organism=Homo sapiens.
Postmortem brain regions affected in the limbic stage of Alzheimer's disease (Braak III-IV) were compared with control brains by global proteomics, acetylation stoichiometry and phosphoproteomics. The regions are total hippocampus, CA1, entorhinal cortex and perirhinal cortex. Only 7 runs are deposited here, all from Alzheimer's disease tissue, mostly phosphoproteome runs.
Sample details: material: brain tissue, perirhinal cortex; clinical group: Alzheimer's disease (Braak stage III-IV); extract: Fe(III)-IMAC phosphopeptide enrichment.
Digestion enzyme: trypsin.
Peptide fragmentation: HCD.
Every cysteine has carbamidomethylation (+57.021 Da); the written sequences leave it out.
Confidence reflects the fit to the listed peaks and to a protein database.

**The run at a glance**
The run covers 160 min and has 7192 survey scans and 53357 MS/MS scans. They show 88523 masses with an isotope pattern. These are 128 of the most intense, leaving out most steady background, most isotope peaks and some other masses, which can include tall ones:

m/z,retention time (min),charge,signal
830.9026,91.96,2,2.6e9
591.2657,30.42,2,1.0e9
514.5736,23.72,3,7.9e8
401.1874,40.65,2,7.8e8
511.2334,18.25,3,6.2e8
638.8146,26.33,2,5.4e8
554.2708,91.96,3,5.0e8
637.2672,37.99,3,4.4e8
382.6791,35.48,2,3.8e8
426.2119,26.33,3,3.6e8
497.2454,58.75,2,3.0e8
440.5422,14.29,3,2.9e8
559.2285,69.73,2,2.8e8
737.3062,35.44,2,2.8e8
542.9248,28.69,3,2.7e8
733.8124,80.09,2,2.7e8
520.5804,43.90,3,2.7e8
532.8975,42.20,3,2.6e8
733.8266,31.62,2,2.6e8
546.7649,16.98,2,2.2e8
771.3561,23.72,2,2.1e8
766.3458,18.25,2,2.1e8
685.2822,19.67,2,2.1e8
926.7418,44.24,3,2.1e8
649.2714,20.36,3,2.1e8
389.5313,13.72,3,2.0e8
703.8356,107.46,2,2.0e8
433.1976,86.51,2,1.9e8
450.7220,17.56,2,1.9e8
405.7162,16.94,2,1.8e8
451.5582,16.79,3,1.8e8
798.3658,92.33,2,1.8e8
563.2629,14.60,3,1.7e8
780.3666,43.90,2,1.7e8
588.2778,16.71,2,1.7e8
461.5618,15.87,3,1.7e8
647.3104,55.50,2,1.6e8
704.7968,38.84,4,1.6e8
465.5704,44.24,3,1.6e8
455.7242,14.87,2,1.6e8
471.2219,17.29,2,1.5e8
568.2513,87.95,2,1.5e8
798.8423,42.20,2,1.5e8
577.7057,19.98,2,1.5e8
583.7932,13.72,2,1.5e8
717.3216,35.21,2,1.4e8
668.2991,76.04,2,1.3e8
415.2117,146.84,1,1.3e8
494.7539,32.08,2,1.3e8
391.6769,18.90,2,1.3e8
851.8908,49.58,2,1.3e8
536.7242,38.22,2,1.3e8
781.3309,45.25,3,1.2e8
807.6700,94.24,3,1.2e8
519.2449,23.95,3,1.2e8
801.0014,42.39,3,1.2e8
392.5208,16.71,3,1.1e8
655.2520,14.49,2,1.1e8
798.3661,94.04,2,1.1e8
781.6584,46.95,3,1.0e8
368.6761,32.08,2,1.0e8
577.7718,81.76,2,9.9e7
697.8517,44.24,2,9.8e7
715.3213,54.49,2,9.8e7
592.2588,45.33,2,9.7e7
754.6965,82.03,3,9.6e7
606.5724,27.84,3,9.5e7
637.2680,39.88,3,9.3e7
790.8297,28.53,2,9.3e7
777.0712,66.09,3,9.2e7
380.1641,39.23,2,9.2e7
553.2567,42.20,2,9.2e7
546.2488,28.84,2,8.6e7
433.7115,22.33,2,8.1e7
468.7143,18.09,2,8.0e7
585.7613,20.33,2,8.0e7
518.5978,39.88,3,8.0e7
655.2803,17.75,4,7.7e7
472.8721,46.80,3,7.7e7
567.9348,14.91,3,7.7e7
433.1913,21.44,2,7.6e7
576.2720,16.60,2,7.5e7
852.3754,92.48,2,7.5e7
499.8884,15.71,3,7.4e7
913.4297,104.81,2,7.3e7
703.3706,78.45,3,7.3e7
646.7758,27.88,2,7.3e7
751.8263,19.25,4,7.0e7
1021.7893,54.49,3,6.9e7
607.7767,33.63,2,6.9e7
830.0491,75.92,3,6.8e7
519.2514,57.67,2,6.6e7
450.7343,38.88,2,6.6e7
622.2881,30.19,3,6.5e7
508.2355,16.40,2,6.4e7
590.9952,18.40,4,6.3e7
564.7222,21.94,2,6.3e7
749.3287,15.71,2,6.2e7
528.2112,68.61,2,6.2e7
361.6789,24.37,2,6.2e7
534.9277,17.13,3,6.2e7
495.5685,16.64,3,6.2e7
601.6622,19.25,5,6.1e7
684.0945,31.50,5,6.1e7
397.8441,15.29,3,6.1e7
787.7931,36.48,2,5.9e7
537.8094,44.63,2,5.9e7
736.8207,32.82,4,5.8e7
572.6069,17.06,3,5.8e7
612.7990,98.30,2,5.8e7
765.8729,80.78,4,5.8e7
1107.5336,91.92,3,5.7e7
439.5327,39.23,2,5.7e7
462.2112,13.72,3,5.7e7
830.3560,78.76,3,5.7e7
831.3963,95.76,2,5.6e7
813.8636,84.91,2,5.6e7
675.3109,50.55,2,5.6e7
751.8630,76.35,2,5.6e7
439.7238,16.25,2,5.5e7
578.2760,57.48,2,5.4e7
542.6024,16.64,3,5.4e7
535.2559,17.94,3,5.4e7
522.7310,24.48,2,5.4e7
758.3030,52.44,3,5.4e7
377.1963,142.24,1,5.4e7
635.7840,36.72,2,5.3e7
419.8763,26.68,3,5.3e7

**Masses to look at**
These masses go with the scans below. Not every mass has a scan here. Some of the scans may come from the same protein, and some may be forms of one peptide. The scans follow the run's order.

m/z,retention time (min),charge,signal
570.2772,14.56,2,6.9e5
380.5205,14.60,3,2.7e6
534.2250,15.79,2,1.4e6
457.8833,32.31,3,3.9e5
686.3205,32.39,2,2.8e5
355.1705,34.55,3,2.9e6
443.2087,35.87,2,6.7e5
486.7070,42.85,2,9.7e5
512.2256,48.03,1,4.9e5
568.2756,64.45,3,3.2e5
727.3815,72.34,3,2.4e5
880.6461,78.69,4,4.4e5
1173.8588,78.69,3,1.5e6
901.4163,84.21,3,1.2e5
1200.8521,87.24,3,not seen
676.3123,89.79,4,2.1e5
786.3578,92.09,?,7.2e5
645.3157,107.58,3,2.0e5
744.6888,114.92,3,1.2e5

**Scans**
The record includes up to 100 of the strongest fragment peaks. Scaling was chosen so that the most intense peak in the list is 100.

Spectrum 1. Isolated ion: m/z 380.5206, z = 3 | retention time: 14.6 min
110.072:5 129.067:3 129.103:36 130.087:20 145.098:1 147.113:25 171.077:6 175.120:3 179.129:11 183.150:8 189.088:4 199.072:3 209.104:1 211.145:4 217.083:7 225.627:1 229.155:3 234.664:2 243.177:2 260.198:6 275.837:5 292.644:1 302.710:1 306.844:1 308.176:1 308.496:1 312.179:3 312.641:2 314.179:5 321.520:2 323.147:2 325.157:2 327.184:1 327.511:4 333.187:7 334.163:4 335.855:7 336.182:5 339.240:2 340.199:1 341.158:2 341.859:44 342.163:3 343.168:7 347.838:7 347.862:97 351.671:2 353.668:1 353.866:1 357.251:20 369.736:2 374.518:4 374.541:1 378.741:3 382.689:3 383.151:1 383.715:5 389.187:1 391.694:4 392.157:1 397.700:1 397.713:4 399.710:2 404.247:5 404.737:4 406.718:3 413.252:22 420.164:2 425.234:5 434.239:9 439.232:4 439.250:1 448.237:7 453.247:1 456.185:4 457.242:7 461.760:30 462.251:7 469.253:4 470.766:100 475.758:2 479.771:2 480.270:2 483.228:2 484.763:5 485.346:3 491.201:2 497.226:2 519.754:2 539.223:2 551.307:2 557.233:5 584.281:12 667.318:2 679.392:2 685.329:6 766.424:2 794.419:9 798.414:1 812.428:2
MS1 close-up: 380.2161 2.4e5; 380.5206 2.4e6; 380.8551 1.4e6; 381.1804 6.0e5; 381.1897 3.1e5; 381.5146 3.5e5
Ranking:
#1 TDS[Phospho]RDKPLK (prob. 0.99)
Source protein: Peptidyl-prolyl cis-trans isomerase B (PPIB, P23284)
Ion assignments:
470.766	y8-H3PO4++
347.862	parent-H3PO4+++
129.103	y1-H2O+
147.113	y1+
413.252	y7-H3PO4++
130.087	y1-NH3+
357.251	y3+
179.129	y3++
183.150	int PL-CO
343.168	b6-H3PO4++
217.083	b2+
448.237	b8-H3PO4++
685.329	b6-H3PO4+
260.198	y2+
557.233	b5-H3PO4+
211.145	int PL
374.518	parent-H2O+++
189.088	a2+
391.694	b7-H3PO4++
485.346	y4+
199.072	b2-H2O+
378.741	y6++
243.177	y4++
234.664	y4-NH3++
339.240	y3-H2O+
519.754	y8++
369.736	y6-H2O++
497.226	b8++
383.151	b6-H2O++
308.496	y7+++
392.157	b6++

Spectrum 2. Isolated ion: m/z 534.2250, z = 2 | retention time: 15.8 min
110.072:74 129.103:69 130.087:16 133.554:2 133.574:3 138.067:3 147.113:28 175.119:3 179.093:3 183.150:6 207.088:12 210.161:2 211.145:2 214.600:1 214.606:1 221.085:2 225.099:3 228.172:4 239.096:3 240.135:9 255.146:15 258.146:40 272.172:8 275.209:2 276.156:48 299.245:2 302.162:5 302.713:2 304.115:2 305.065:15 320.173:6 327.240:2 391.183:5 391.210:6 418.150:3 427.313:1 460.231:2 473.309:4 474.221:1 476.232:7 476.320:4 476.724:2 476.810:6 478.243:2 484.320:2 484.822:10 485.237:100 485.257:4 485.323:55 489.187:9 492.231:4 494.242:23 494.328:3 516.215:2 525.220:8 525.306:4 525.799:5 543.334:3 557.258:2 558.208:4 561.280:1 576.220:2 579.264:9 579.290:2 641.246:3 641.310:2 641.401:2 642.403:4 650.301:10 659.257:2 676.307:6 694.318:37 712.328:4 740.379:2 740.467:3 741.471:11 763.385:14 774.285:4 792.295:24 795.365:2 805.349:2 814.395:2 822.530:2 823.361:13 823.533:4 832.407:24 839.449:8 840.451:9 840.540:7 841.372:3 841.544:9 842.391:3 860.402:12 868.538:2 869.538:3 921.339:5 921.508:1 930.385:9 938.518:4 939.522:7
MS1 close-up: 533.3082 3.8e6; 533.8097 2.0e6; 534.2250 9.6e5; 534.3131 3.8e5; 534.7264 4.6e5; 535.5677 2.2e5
Ranking:
#1 HS[Phospho]LASTDEK (prob. 0.99)
Source protein: Prolow-density lipoprotein receptor-related protein 1 (LRP1, Q07954)
Ion assignments:
485.237	parent-H3PO4++
110.072	imm(H)
129.103	y1-H2O+
276.156	y2+
258.146	y2-H2O+
694.318	b7-H3PO4+
147.113	y1+
792.295	b7+
832.407	y8-H3PO4+
130.087	y1-NH3+
305.065	b2+
763.385	y7+
823.361	b8-H3PO4+
207.088	b2-H3PO4+
650.301	y6+
579.264	y5+
489.187	b4+
930.385	y8+
525.220	parent-H2O++
320.173	b3-H3PO4+
391.210	b4-H3PO4+
391.183	y3+
921.339	b8+
492.231	y4+
774.285	b7-H2O+
558.208	b5-H2O+
418.150	b3+
478.243	b5-H3PO4+
576.220	b5+
579.290	b6-H3PO4+
304.115	int STD
659.257	b6-H2O+
474.221	y4-H2O+

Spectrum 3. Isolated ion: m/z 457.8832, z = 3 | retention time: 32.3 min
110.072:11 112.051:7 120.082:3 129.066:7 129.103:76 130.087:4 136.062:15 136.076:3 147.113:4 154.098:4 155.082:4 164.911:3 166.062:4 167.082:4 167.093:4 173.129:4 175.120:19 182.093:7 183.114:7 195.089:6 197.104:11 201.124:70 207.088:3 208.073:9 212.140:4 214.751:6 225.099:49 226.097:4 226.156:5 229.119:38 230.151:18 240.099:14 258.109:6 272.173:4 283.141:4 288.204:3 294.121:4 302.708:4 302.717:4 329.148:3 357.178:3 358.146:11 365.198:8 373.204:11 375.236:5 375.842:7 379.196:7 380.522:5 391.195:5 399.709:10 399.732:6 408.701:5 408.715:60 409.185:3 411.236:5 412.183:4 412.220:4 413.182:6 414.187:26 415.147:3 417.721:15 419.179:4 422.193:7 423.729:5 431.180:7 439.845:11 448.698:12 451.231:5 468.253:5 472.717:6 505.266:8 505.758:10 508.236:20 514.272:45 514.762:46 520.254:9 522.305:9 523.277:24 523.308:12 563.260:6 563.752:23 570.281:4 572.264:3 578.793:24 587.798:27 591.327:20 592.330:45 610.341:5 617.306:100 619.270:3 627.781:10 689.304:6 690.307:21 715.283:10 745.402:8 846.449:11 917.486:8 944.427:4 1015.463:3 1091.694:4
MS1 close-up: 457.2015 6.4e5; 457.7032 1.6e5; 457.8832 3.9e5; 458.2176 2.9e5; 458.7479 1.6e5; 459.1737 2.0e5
Ranking:
#1 VEQATKPS[Phospho]FER (prob. 0.99)
Source protein: RNA binding motif protein, X-linked-like-1 (RBMXL1, Q96E39)
Ion assignments:
617.306	y5-H3PO4+
201.124	a2+
229.119	b2+
587.798	y10-H3PO4++
523.277	y9-H3PO4++
563.752	y9-NH3++
508.236	y8++
175.120	y1+
846.449	y7-H3PO4+
373.204	y6-H3PO4++
358.146	y5++
627.781	y10-H2O++
715.283	y5+
520.254	y4-H3PO4+
745.402	y6-H3PO4+
917.486	y8-H3PO4+
422.193	y6++
472.717	y7++
563.260	y9-H2O++
451.231	y3+
423.729	y7-H3PO4++
412.220	b8-H3PO4++
944.427	y7+
1015.463	y8+
329.148	int EQA
572.264	y9++
357.178	b3+
120.082	imm(F)

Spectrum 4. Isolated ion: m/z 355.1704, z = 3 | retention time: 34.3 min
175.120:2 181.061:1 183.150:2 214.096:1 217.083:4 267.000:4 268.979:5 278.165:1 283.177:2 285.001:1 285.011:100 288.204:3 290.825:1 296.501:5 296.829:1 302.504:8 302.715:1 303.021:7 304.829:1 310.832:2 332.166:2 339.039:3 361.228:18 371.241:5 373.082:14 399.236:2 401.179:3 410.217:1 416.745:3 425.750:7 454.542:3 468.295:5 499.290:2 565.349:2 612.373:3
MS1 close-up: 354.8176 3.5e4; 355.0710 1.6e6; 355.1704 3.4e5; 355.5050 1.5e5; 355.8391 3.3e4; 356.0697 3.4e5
Ranking:
#1 DERPPT[Phospho]LR (prob. 0.99)
Source protein: Isoform LCRMP-1 of Dihydropyrimidinase-related protein 1 (CRMP1, Q14194-2)
Ion assignments:
361.228	y6-H3PO4++
425.750	y7-H3PO4++
371.241	y3-H3PO4+
468.295	y4-H3PO4+
217.083	a2+
401.179	b3+
288.204	y2+
175.120	y1+
332.166	y5++
283.177	y5-H3PO4++
565.349	y5-H3PO4+
410.217	y6++

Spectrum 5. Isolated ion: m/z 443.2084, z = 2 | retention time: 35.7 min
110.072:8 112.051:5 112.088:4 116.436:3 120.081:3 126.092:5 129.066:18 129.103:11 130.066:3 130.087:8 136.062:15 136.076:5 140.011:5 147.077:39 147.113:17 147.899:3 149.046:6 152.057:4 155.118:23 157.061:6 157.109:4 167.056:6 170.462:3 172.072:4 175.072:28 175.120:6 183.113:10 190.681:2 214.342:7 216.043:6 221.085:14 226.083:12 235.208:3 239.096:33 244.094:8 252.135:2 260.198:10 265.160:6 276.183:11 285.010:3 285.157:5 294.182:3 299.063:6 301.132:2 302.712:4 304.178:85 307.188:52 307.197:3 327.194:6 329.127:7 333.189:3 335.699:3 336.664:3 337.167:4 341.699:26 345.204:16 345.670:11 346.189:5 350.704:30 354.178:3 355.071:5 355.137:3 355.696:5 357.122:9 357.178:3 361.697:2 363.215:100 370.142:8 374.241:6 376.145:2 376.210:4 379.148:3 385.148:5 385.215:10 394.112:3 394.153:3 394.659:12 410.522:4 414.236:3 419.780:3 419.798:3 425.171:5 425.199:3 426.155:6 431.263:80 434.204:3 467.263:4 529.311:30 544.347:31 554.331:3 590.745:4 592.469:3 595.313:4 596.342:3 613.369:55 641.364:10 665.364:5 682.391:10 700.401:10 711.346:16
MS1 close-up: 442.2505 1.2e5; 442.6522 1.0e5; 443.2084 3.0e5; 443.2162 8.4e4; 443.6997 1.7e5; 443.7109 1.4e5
Ranking:
#1 SSS[Phospho]LGNLK (prob. 0.99)
Source protein: Liprin-beta-1 (PPFIBP1, Q86W92)
Ion assignments:
431.263	y4+
613.369	y6-H3PO4+
307.188	y6-H3PO4++
147.077	a2+
544.347	y5+
350.704	y7-H3PO4++
175.072	b2+
147.113	y1+
711.346	y6+
129.103	y1-H2O+
700.401	y7-H3PO4+
260.198	y2+
244.094	b3-H3PO4+
130.087	y1-NH3+
157.061	b2-H2O+
374.241	y3+
285.157	int LGN
357.178	b4-H3PO4+
414.236	y4-NH3+
434.204	parent-H2O++

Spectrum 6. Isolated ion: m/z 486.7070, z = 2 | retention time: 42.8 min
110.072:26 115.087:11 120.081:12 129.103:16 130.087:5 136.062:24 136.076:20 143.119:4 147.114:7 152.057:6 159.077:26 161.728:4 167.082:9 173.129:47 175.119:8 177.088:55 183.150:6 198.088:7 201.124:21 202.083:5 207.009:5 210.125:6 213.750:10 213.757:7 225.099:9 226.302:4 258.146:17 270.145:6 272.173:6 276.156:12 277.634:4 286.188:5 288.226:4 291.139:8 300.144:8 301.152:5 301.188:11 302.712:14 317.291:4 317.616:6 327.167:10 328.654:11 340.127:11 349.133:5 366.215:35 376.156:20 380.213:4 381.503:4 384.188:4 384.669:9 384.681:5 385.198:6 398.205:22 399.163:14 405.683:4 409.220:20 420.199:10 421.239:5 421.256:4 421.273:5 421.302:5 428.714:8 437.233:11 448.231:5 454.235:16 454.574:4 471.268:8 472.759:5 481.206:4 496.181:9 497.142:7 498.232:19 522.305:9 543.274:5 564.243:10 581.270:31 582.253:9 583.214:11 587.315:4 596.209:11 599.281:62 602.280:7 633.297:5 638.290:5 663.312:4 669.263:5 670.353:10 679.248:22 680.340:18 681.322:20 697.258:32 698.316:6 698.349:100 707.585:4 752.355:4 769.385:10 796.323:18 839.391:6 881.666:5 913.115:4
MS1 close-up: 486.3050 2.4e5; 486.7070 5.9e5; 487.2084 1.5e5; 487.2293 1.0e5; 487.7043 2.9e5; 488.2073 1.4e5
Ranking:
#1 SLS[Phospho]QSNVAS (prob. 0.85)
#2 S[Phospho]LSQSNVAS (prob. 0.05)
The fragments leave the site open.
Source protein: Adenylate cyclase type 2 (ADCY2, Q08462)
Ion assignments, taking the likeliest candidate:
698.349	b7-H3PO4+
599.281	b6-H3PO4+
177.088	y2+
173.129	a2+
697.258	b6+
159.077	y2-H2O+
679.248	b6-H2O+
398.205	b4-H3PO4+
201.124	b2+
796.323	b7+
258.146	y3-H2O+
276.156	y3+
340.127	a3+
583.214	b5+
769.385	b8-H3PO4+
496.181	b4+
497.142	int S[Phospho]QSN
270.145	b3-H3PO4+
669.263	a6+
301.152	int SNV

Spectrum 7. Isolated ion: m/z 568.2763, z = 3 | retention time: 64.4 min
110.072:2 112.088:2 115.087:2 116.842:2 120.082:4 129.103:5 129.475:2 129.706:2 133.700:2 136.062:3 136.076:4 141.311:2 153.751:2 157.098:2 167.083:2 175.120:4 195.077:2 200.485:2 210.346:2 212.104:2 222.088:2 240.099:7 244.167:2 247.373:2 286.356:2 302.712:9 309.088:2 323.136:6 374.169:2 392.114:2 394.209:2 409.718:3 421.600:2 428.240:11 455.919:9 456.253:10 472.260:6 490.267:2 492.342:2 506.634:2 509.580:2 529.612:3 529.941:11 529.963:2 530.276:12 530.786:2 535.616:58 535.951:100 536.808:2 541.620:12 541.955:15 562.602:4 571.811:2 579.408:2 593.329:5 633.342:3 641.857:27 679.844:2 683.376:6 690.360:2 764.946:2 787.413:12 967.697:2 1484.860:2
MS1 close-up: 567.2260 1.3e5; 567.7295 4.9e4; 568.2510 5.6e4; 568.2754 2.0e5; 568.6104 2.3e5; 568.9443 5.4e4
Ranking:
#1 [Gln->pyro-Glu]-QQT[Phospho]PNKRPWESLR (prob. 0.99)
Source protein: Adhesion G protein-coupled receptor B1 (ADGRB1, O14514)
Ion assignments:
535.951	parent-H3PO4+++ isotope
535.616	parent-H3PO4+++
641.857	y10++
787.413	y6+
428.240	y10+++
240.099	b2+
683.376	y11-H3PO4++
323.136	b3-H3PO4+
472.260	y7++
593.329	y9++
175.120	y1+
562.602	parent-NH3+++
409.718	b7-H3PO4++
633.342	y10-NH3++
212.104	a2+
222.088	b2-H2O+
690.360	y5+
112.088	imm(R-NH3)
394.209	y6++

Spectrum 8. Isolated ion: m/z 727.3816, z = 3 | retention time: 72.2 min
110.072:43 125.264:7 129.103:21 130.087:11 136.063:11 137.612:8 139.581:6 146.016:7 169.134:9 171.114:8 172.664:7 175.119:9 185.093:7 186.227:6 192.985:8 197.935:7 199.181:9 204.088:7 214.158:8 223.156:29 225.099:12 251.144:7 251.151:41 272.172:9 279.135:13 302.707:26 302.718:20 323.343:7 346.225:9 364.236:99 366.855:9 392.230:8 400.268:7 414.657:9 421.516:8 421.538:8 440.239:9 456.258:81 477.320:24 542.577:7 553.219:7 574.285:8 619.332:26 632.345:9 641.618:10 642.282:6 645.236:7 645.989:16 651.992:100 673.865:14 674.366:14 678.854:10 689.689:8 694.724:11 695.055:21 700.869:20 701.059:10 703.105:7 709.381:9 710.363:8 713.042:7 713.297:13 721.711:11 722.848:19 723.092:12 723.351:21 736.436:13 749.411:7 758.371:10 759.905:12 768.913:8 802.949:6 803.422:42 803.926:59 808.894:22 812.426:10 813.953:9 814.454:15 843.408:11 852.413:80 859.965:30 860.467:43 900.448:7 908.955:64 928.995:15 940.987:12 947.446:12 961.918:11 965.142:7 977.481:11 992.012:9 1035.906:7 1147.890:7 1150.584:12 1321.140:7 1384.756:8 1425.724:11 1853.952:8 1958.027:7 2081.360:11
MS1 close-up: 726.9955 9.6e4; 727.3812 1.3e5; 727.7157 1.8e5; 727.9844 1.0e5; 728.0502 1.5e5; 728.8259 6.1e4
Ranking:
#1 LIHLSTAPEASLPARS[Phospho]PPSR (prob. 0.98)
Source protein: Adhesion G protein-coupled receptor B1 (ADGRB1, O14514)
Ion assignments:
651.992	y18+++
364.236	b3+
456.258	y4+
852.413	y16++
908.955	y17++
803.926	y16-H3PO4++ isotope
860.467	y17-H3PO4++ isotope
110.072	imm(H)
803.422	y16-H3PO4++
251.151	int IH
859.965	y17-H3PO4++
223.156	int IH-CO
477.320	b4+
808.894	y15++
695.055	parent-H3PO4+++ isotope
723.351	y13++ isotope
722.848	y13++
814.454	b16-H3PO4++ isotope
674.366	y13-H3PO4++ isotope
673.865	y13-H3PO4++
736.436	b7+
759.905	y15-H3PO4++
947.446	y8+
843.408	y16-H2O++
721.711	parent-NH3+++
694.724	parent-H3PO4+++
977.481	y18++
758.371	y14++
199.181	a2+
709.381	y14-H3PO4++
813.953	b16-H3PO4++
346.225	b3-H2O+
175.119	y1+
689.689	y19+++
574.285	y10++
900.448	y17-NH3++
185.093	int PS

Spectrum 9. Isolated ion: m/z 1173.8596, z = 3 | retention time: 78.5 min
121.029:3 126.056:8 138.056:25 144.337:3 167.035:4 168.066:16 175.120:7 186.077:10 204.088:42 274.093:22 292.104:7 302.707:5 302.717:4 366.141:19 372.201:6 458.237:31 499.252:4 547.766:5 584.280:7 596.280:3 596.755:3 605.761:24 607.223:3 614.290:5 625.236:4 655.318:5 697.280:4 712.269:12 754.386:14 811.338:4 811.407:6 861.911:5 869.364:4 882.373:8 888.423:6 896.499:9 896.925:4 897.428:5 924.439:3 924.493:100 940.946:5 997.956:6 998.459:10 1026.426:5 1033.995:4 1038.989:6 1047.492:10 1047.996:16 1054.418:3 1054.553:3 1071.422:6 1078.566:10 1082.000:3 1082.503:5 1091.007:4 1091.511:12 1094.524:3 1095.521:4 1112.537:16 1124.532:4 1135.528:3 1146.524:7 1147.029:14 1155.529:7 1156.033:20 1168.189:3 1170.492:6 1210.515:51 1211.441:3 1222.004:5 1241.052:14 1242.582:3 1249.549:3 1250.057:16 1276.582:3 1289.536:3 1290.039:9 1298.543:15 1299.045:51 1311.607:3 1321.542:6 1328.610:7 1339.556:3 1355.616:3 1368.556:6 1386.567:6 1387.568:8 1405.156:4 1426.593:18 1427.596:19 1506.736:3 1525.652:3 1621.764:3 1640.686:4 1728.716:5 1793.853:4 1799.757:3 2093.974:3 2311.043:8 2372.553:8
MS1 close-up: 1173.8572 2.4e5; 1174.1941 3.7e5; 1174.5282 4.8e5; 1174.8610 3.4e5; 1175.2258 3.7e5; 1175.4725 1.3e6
Ranking:
#1 SAGRPDAVGLPGPGGSEDTASDVSEPSGSAVSS[Phospho]PGER (prob. 0.98)
Source protein: Isoform LCRMP-1 of Dihydropyrimidinase-related protein 1 (CRMP1, Q14194-2)
Ion assignments:
924.493	b10+
1210.515	y12+
458.237	y4+
605.761	y12++
1427.596	y14+ isotope
1426.593	y14+
1112.537	y12-H3PO4+
1047.996	b23++ isotope
1298.543	y27++
754.386	b8+
1147.029	b25-H2O++ isotope
712.269	y6+
998.459	b22++ isotope
1047.492	b23++
1078.566	b12+
896.499	a10+
1290.039	y27-NH3++
882.373	y8+
1155.529	b25++
1146.524	b25-H2O++
175.120	y1+
1328.610	y14-H3PO4+
584.280	b6+
1038.989	b23-NH3++
997.956	b22++
811.407	b9+
372.201	b4+
888.423	b20-NH3++
1321.542	y13-H2O+
1026.426	y10+
614.290	y6-H3PO4+
897.428	b20++ isotope
1082.503	b24-NH3++
655.318	b7+
1640.686	y16+
625.236	y5+
1091.007	b24++
811.338	y7+
896.925	b20++
499.252	int PSGSAV
1249.549	y27-H3PO4++
596.755	y12-H2O++
2093.974	b23+
1289.536	y27-H2O++
1082.000	b24-H2O++
1168.189	parent-NH3+++
607.223	y5-H2O+
1525.652	y15+
1339.556	y13+

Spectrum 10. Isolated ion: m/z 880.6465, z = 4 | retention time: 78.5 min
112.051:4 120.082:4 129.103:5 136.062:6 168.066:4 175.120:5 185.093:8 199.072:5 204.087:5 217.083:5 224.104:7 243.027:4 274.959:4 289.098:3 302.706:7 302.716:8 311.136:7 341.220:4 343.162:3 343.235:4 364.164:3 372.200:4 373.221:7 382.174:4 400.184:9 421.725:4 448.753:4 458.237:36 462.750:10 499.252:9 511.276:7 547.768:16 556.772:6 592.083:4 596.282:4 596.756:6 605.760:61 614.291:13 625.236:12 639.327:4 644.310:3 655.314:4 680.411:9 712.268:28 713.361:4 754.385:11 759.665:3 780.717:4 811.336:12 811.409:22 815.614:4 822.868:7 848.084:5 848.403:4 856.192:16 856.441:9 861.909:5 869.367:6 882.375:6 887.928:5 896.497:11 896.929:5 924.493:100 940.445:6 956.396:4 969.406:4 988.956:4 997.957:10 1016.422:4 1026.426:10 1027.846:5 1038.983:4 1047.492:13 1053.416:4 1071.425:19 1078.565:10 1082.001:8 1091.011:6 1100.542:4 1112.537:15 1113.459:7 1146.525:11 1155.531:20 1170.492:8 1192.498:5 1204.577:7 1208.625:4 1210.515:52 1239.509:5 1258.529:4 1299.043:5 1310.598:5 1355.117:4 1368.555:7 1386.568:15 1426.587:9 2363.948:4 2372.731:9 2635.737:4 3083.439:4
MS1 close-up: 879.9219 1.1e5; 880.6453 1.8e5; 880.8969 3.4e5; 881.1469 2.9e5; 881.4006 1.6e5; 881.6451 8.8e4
The same neutral mass as scan 9, in a different charge state and at about the same time. Recurring here: scan 9's y5+, y6+, y7+, y8+, y10+, y12+, y12++ and y14+.
Ranking:
#1 SAGRPDAVGLPGPGGSEDTASDVSEPSGSAVSS[Phospho]PGER (prob. 0.98)
Source protein: Isoform LCRMP-1 of Dihydropyrimidinase-related protein 1 (CRMP1, Q14194-2)
Ion assignments:
924.493	b10+
605.760	y12++
1210.515	y12+
458.237	y4+
712.268	y6+
811.409	b9+
1155.531	b25++
1112.537	y12-H3PO4+
1047.492	b23++
614.291	y6-H3PO4+
811.336	y7+
625.236	y5+
1146.525	b25-H2O++
754.385	b8+
896.497	a10+
1078.565	b12+
462.750	b10++
1026.426	y10+
997.957	b22++
499.252	int PSGSAV
1426.587	y14+
400.184	int PSGSA
1082.001	b24-H2O++
185.093	int PS
1113.459	y11+
511.276	b11++
596.756	y12-H2O++
556.772	y12-H3PO4++
1091.011	b24++
940.445	b21++
882.375	y8+
217.083	int SE
1192.498	y12-H2O+
887.928	b20-H2O++
175.120	y1+
1310.598	b29-H2O++
896.929	b20++
199.072	int SE-H2O
988.956	b22-H2O++
1355.117	b30++
969.406	y9+
713.361	y7-H3PO4+
655.314	b7+
372.200	b4+
1038.983	b23-NH3++
341.220	int AVGL
343.162	int DAVG

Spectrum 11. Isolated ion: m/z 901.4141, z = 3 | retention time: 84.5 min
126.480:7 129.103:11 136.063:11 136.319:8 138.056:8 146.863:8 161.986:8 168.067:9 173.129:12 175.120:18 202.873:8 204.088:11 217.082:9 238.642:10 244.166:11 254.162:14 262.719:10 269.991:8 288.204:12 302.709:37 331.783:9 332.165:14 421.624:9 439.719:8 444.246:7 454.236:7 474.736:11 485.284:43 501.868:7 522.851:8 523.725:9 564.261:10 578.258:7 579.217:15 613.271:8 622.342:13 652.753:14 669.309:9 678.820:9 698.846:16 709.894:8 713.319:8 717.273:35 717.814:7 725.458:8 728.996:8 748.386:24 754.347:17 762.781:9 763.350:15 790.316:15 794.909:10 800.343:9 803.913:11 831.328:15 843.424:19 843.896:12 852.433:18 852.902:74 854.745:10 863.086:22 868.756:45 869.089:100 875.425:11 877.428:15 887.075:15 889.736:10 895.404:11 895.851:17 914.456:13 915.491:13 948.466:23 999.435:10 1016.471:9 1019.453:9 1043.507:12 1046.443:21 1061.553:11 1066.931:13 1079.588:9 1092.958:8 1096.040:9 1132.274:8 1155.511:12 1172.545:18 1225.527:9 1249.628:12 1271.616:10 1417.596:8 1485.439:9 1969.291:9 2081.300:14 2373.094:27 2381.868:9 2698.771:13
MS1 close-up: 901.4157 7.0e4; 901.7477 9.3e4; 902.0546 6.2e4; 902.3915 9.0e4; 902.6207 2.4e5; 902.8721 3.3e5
Ranking:
#1 TPSELHNDNFSLSTIAEGS[Phospho]HPNVR (prob. 0.90)
Source protein: Chondroitin sulfate proteoglycan 5 (CSPG5, O95196)
Ion assignments:
869.089	parent-H3PO4+++ isotope
868.756	parent-H3PO4+++
485.284	y4+
748.386	y7-H3PO4+
948.466	y9-H3PO4+
1046.443	y9+
175.120	y1+
877.428	y8-H3PO4+
763.350	b14-H2O++
622.342	y5+
1155.511	b10+
1249.628	y12-H3PO4+
895.404	parent-H2O+++
1061.553	y10-H3PO4+
474.736	y9-H3PO4++
523.725	y9++
669.309	b12-H2O++
1019.453	y18++
713.319	b13-NH3++
578.258	b10++

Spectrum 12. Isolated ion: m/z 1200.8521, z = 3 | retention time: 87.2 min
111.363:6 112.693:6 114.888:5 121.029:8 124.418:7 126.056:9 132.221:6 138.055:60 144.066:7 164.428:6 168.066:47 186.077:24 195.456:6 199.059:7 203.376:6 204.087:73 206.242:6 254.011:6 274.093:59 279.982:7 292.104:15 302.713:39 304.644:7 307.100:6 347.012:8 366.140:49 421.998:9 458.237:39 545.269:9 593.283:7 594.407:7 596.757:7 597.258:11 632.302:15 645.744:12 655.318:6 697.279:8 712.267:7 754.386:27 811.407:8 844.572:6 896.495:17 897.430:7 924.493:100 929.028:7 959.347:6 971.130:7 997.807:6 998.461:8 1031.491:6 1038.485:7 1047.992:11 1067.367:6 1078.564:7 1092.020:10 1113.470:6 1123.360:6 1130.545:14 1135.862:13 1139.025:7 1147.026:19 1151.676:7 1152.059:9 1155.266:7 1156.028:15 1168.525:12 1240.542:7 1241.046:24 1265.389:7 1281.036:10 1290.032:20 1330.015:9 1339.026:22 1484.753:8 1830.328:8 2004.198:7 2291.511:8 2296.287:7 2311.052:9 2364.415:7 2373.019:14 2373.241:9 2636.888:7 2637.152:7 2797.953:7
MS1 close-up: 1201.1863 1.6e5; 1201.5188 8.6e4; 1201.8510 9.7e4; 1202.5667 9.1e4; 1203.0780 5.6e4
Ranking:
#1 SAGRPDAVGLPGPGGSEDTAS[Phospho]DVS[Phospho]EPSGSAVSSPGER as its M+1 isotope (prob. 0.30)
#2 SAGRPDAVGLPGPGGS[Phospho]EDTASDVS[Phospho]EPSGSAVSSPGER as its M+1 isotope (prob. 0.25)
#3 SAGRPDAVGLPGPGGSEDT[Phospho]ASDVS[Phospho]EPSGSAVSSPGER as its M+1 isotope (prob. 0.15)
#4 SAGRPDAVGLPGPGGSEDTASDVSEPS[Phospho]GS[Phospho]AVSSPGER as its M+1 isotope (prob. 0.05)
The fragments leave the site open.
Source protein: Isoform LCRMP-1 of Dihydropyrimidinase-related protein 1 (CRMP1, Q14194-2), if the peptide is right
Ion assignments, taking the likeliest candidate:
924.493	b10+
458.237	y4+
754.386	b8+
896.495	a10+
632.302	y6+
1130.545	y12+
545.269	y5+
1330.015	y27-NH3++
811.407	b9+
1038.485	b23-H3PO4++
1078.564	b12+
655.318	b7+

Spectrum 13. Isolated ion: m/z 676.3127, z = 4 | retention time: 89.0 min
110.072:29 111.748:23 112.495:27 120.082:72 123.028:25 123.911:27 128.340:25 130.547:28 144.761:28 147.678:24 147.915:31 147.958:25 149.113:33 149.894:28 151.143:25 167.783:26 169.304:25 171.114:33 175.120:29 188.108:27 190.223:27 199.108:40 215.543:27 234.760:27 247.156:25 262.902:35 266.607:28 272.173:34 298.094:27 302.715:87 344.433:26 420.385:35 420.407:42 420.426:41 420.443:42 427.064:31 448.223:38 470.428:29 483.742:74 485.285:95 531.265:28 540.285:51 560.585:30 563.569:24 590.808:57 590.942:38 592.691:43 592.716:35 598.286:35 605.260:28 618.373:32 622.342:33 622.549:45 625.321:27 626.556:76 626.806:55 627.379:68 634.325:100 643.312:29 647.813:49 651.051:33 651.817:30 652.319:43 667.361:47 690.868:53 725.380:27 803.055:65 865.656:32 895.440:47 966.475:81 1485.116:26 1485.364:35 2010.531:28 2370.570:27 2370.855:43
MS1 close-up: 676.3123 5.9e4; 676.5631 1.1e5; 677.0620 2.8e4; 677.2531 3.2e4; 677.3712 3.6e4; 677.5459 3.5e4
The same neutral mass as scan 11, in a different charge state, but 5 min later. A modification may sit on another residue here, which would move the fragments between the two sites. Shared peaks include scan 11's y1+, y4+ and y5+.
Ranking:
#1 TPSELHNDNFS[Phospho]LSTIAEGSHPNVR (prob. 0.60)
#2 TPS[Phospho]ELHNDNFSLSTIAEGSHPNVR (prob. 0.25)
The fragments leave the site open.
Source protein: Chondroitin sulfate proteoglycan 5 (CSPG5, O95196)
Ion assignments, taking the likeliest candidate:
634.325	y12++
485.285	y4+
966.475	y9+
483.742	y9++
120.082	imm(F)
590.808	y11++
690.868	y13++
540.285	y10++
895.440	y8+
199.108	b2+
448.223	y8++
171.114	a2+
651.051	y23++++
622.342	y5+
651.817	parent-H3PO4++++
175.120	y1+
110.072	imm(H)
625.321	y12-H2O++
725.380	y14-H3PO4++

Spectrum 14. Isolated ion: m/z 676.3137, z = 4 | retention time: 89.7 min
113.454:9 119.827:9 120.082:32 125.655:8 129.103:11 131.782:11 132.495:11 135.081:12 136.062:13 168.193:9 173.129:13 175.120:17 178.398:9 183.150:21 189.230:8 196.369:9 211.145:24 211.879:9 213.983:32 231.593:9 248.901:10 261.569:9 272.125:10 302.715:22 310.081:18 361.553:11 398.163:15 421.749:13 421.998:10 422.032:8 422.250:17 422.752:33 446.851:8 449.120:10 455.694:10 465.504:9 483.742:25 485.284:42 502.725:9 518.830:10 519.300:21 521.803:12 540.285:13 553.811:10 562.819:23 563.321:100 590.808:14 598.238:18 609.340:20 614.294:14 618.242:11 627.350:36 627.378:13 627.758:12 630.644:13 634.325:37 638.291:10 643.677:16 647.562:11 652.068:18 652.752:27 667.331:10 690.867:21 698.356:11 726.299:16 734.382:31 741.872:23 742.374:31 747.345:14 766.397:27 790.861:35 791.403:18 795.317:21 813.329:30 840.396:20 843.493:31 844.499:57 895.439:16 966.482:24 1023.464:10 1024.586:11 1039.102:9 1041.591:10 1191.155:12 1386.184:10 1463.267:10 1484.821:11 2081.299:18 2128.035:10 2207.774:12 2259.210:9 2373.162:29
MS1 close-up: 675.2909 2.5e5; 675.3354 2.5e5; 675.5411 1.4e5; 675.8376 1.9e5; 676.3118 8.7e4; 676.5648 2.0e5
Ranking:
#1 T[Phospho]PSELHNDNFSLSTIAEGSHPNVR (prob. 0.65)
#2 TPS[Phospho]ELHNDNFSLSTIAEGSHPNVR (prob. 0.20)
The fragments leave the site open.
Source protein: Chondroitin sulfate proteoglycan 5 (CSPG5, O95196)
Ion assignments, taking the likeliest candidate:
485.284	y4+
634.325	y12++
120.082	imm(F)
734.382	y14++
652.752	b11-H2O++
766.397	y7+
483.742	y9++
966.482	y9+
690.867	y13++
175.120	y1+
895.439	y8+
590.808	y11++
540.285	y10++
618.242	b10++

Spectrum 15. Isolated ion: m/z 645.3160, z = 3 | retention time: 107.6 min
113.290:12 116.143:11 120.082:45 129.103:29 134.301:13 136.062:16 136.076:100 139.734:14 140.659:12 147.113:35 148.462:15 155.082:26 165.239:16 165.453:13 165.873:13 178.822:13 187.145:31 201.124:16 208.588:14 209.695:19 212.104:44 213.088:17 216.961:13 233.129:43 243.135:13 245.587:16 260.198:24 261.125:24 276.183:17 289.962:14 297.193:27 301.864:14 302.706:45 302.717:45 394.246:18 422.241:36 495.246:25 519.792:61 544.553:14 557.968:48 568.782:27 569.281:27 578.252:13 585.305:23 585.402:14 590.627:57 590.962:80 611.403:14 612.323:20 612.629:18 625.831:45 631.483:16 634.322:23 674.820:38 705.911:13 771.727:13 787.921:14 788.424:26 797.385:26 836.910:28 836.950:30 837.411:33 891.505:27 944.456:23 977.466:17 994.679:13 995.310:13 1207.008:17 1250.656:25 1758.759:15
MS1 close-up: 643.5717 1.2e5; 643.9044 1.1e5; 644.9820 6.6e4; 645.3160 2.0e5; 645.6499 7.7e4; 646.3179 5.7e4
Ranking:
#1 YPGGPLPDFPNHS[Phospho]LTLK as its M+1 isotope (prob. 0.70)
#2 YPGGPLPDFPNHSLT[Phospho]LK as its M+1 isotope (prob. 0.20)
The fragments leave the site open.
Source protein: Adhesion G protein-coupled receptor B1 (ADGRB1, O14514)
Ion assignments, taking the likeliest candidate:
136.076	imm(Y)
590.962	y16+++ isotope
519.792	y9-H3PO4++
590.627	y16+++
625.831	y11-H3PO4++
120.082	imm(F)
212.104	int PGG
233.129	a2+
674.820	y11++
422.241	int PGGPL
147.113	y1+
837.411	y15++ isotope
129.103	y1-H2O+
836.910	y15++
891.505	y8-H3PO4+
569.281	y9++ isotope
568.782	y9++
797.385	b8+
788.424	y15-H3PO4++ isotope
1250.656	y11-H3PO4+
495.246	y8++
261.125	b2+
260.198	y2+
585.305	b6+
944.456	b9+
612.323	parent-H3PO4+++
787.921	y15-H3PO4++

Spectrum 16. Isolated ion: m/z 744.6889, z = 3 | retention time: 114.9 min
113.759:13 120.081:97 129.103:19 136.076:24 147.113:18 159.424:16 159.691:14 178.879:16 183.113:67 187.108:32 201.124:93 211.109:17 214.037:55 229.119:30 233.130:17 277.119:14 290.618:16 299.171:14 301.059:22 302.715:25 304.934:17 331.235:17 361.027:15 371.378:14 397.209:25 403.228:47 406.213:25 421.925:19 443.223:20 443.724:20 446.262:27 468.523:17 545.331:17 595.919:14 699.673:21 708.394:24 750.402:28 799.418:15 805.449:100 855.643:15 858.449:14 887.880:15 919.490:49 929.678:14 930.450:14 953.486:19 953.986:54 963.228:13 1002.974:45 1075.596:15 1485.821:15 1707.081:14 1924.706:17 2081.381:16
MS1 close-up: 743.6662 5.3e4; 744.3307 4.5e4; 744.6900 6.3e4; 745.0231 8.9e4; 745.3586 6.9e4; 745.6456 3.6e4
Ranking:
#1 EVDVEKVS[Phospho]AFENPYVDAIK (prob. 0.99)
Source protein: Guanine nucleotide-binding protein G(q) subunit alpha (GNAQ, P50148)
Ion assignments:
805.449	y7+
120.081	imm(F)
201.124	a2+
919.490	y8+
403.228	y7++
229.119	b2+
446.262	y4+
708.394	y6+
136.076	imm(Y)
953.486	y17-H3PO4++
129.103	y1-H2O+
147.113	y1+
545.331	y5+
331.235	y3+
211.109	b2-H2O+
799.418	b7+
277.119	int FE

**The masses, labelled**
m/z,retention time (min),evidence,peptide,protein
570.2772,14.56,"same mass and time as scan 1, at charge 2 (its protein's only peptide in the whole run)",TDS[Phospho]RDKPLK,PPIB (rests on one peptide)
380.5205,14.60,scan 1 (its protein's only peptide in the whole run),TDS[Phospho]RDKPLK,PPIB (rests on one peptide)
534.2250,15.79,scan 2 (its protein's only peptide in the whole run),HS[Phospho]LASTDEK,LRP1 (rests on one peptide)
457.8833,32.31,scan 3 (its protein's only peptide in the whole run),VEQATKPS[Phospho]FER,RBMXL1 (rests on one peptide)
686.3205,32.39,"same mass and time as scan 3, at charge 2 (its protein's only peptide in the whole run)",VEQATKPS[Phospho]FER,RBMXL1 (rests on one peptide)
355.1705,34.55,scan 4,DERPPT[Phospho]LR,CRMP1
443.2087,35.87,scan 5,SSS[Phospho]LGNLK,PPFIBP1
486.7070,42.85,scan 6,SLS[Phospho]QSNVAS (site uncertain),ADCY2
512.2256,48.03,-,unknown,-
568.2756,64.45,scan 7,[Gln->pyro-Glu]-QQT[Phospho]PNKRPWESLR,ADGRB1
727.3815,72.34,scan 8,LIHLSTAPEASLPARS[Phospho]PPSR,ADGRB1
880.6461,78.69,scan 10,SAGRPDAVGLPGPGGSEDTASDVSEPSGSAVSS[Phospho]PGER,CRMP1
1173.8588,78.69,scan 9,SAGRPDAVGLPGPGGSEDTASDVSEPSGSAVSS[Phospho]PGER,CRMP1
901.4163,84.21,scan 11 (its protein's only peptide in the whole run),TPSELHNDNFSLSTIAEGS[Phospho]HPNVR,CSPG5 (rests on one peptide)
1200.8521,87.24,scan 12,SAGRPDAVGLPGPGGSEDTAS[Phospho]DVS[Phospho]EPSGSAVSSPGER as its M+1 isotope (only a guess),"CRMP1, if the peptide is right"
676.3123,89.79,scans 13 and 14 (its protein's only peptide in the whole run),T[Phospho]PSELHNDNFSLSTIAEGSHPNVR (site uncertain),CSPG5 (rests on one peptide)
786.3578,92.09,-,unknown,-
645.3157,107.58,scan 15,YPGGPLPDFPNHS[Phospho]LTLK as its M+1 isotope (site uncertain),ADGRB1
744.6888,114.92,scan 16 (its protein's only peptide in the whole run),EVDVEKVS[Phospho]AFENPYVDAIK,GNAQ (rests on one peptide)

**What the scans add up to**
- Scans 4, 9 and 10: 2 peptides of Isoform LCRMP-1 of Dihydropyrimidinase-related protein 1 (CRMP1, Q14194-2). These scans cover residues 66-110 of its 686 residues. Scan 12 may belong here too.
- Scans 7, 8 and 15: 3 peptides of Adhesion G protein-coupled receptor B1 (ADGRB1, O14514). These scans cover residues 1294-1310, 1377-1396 and 1523-1535 of its 1584 residues.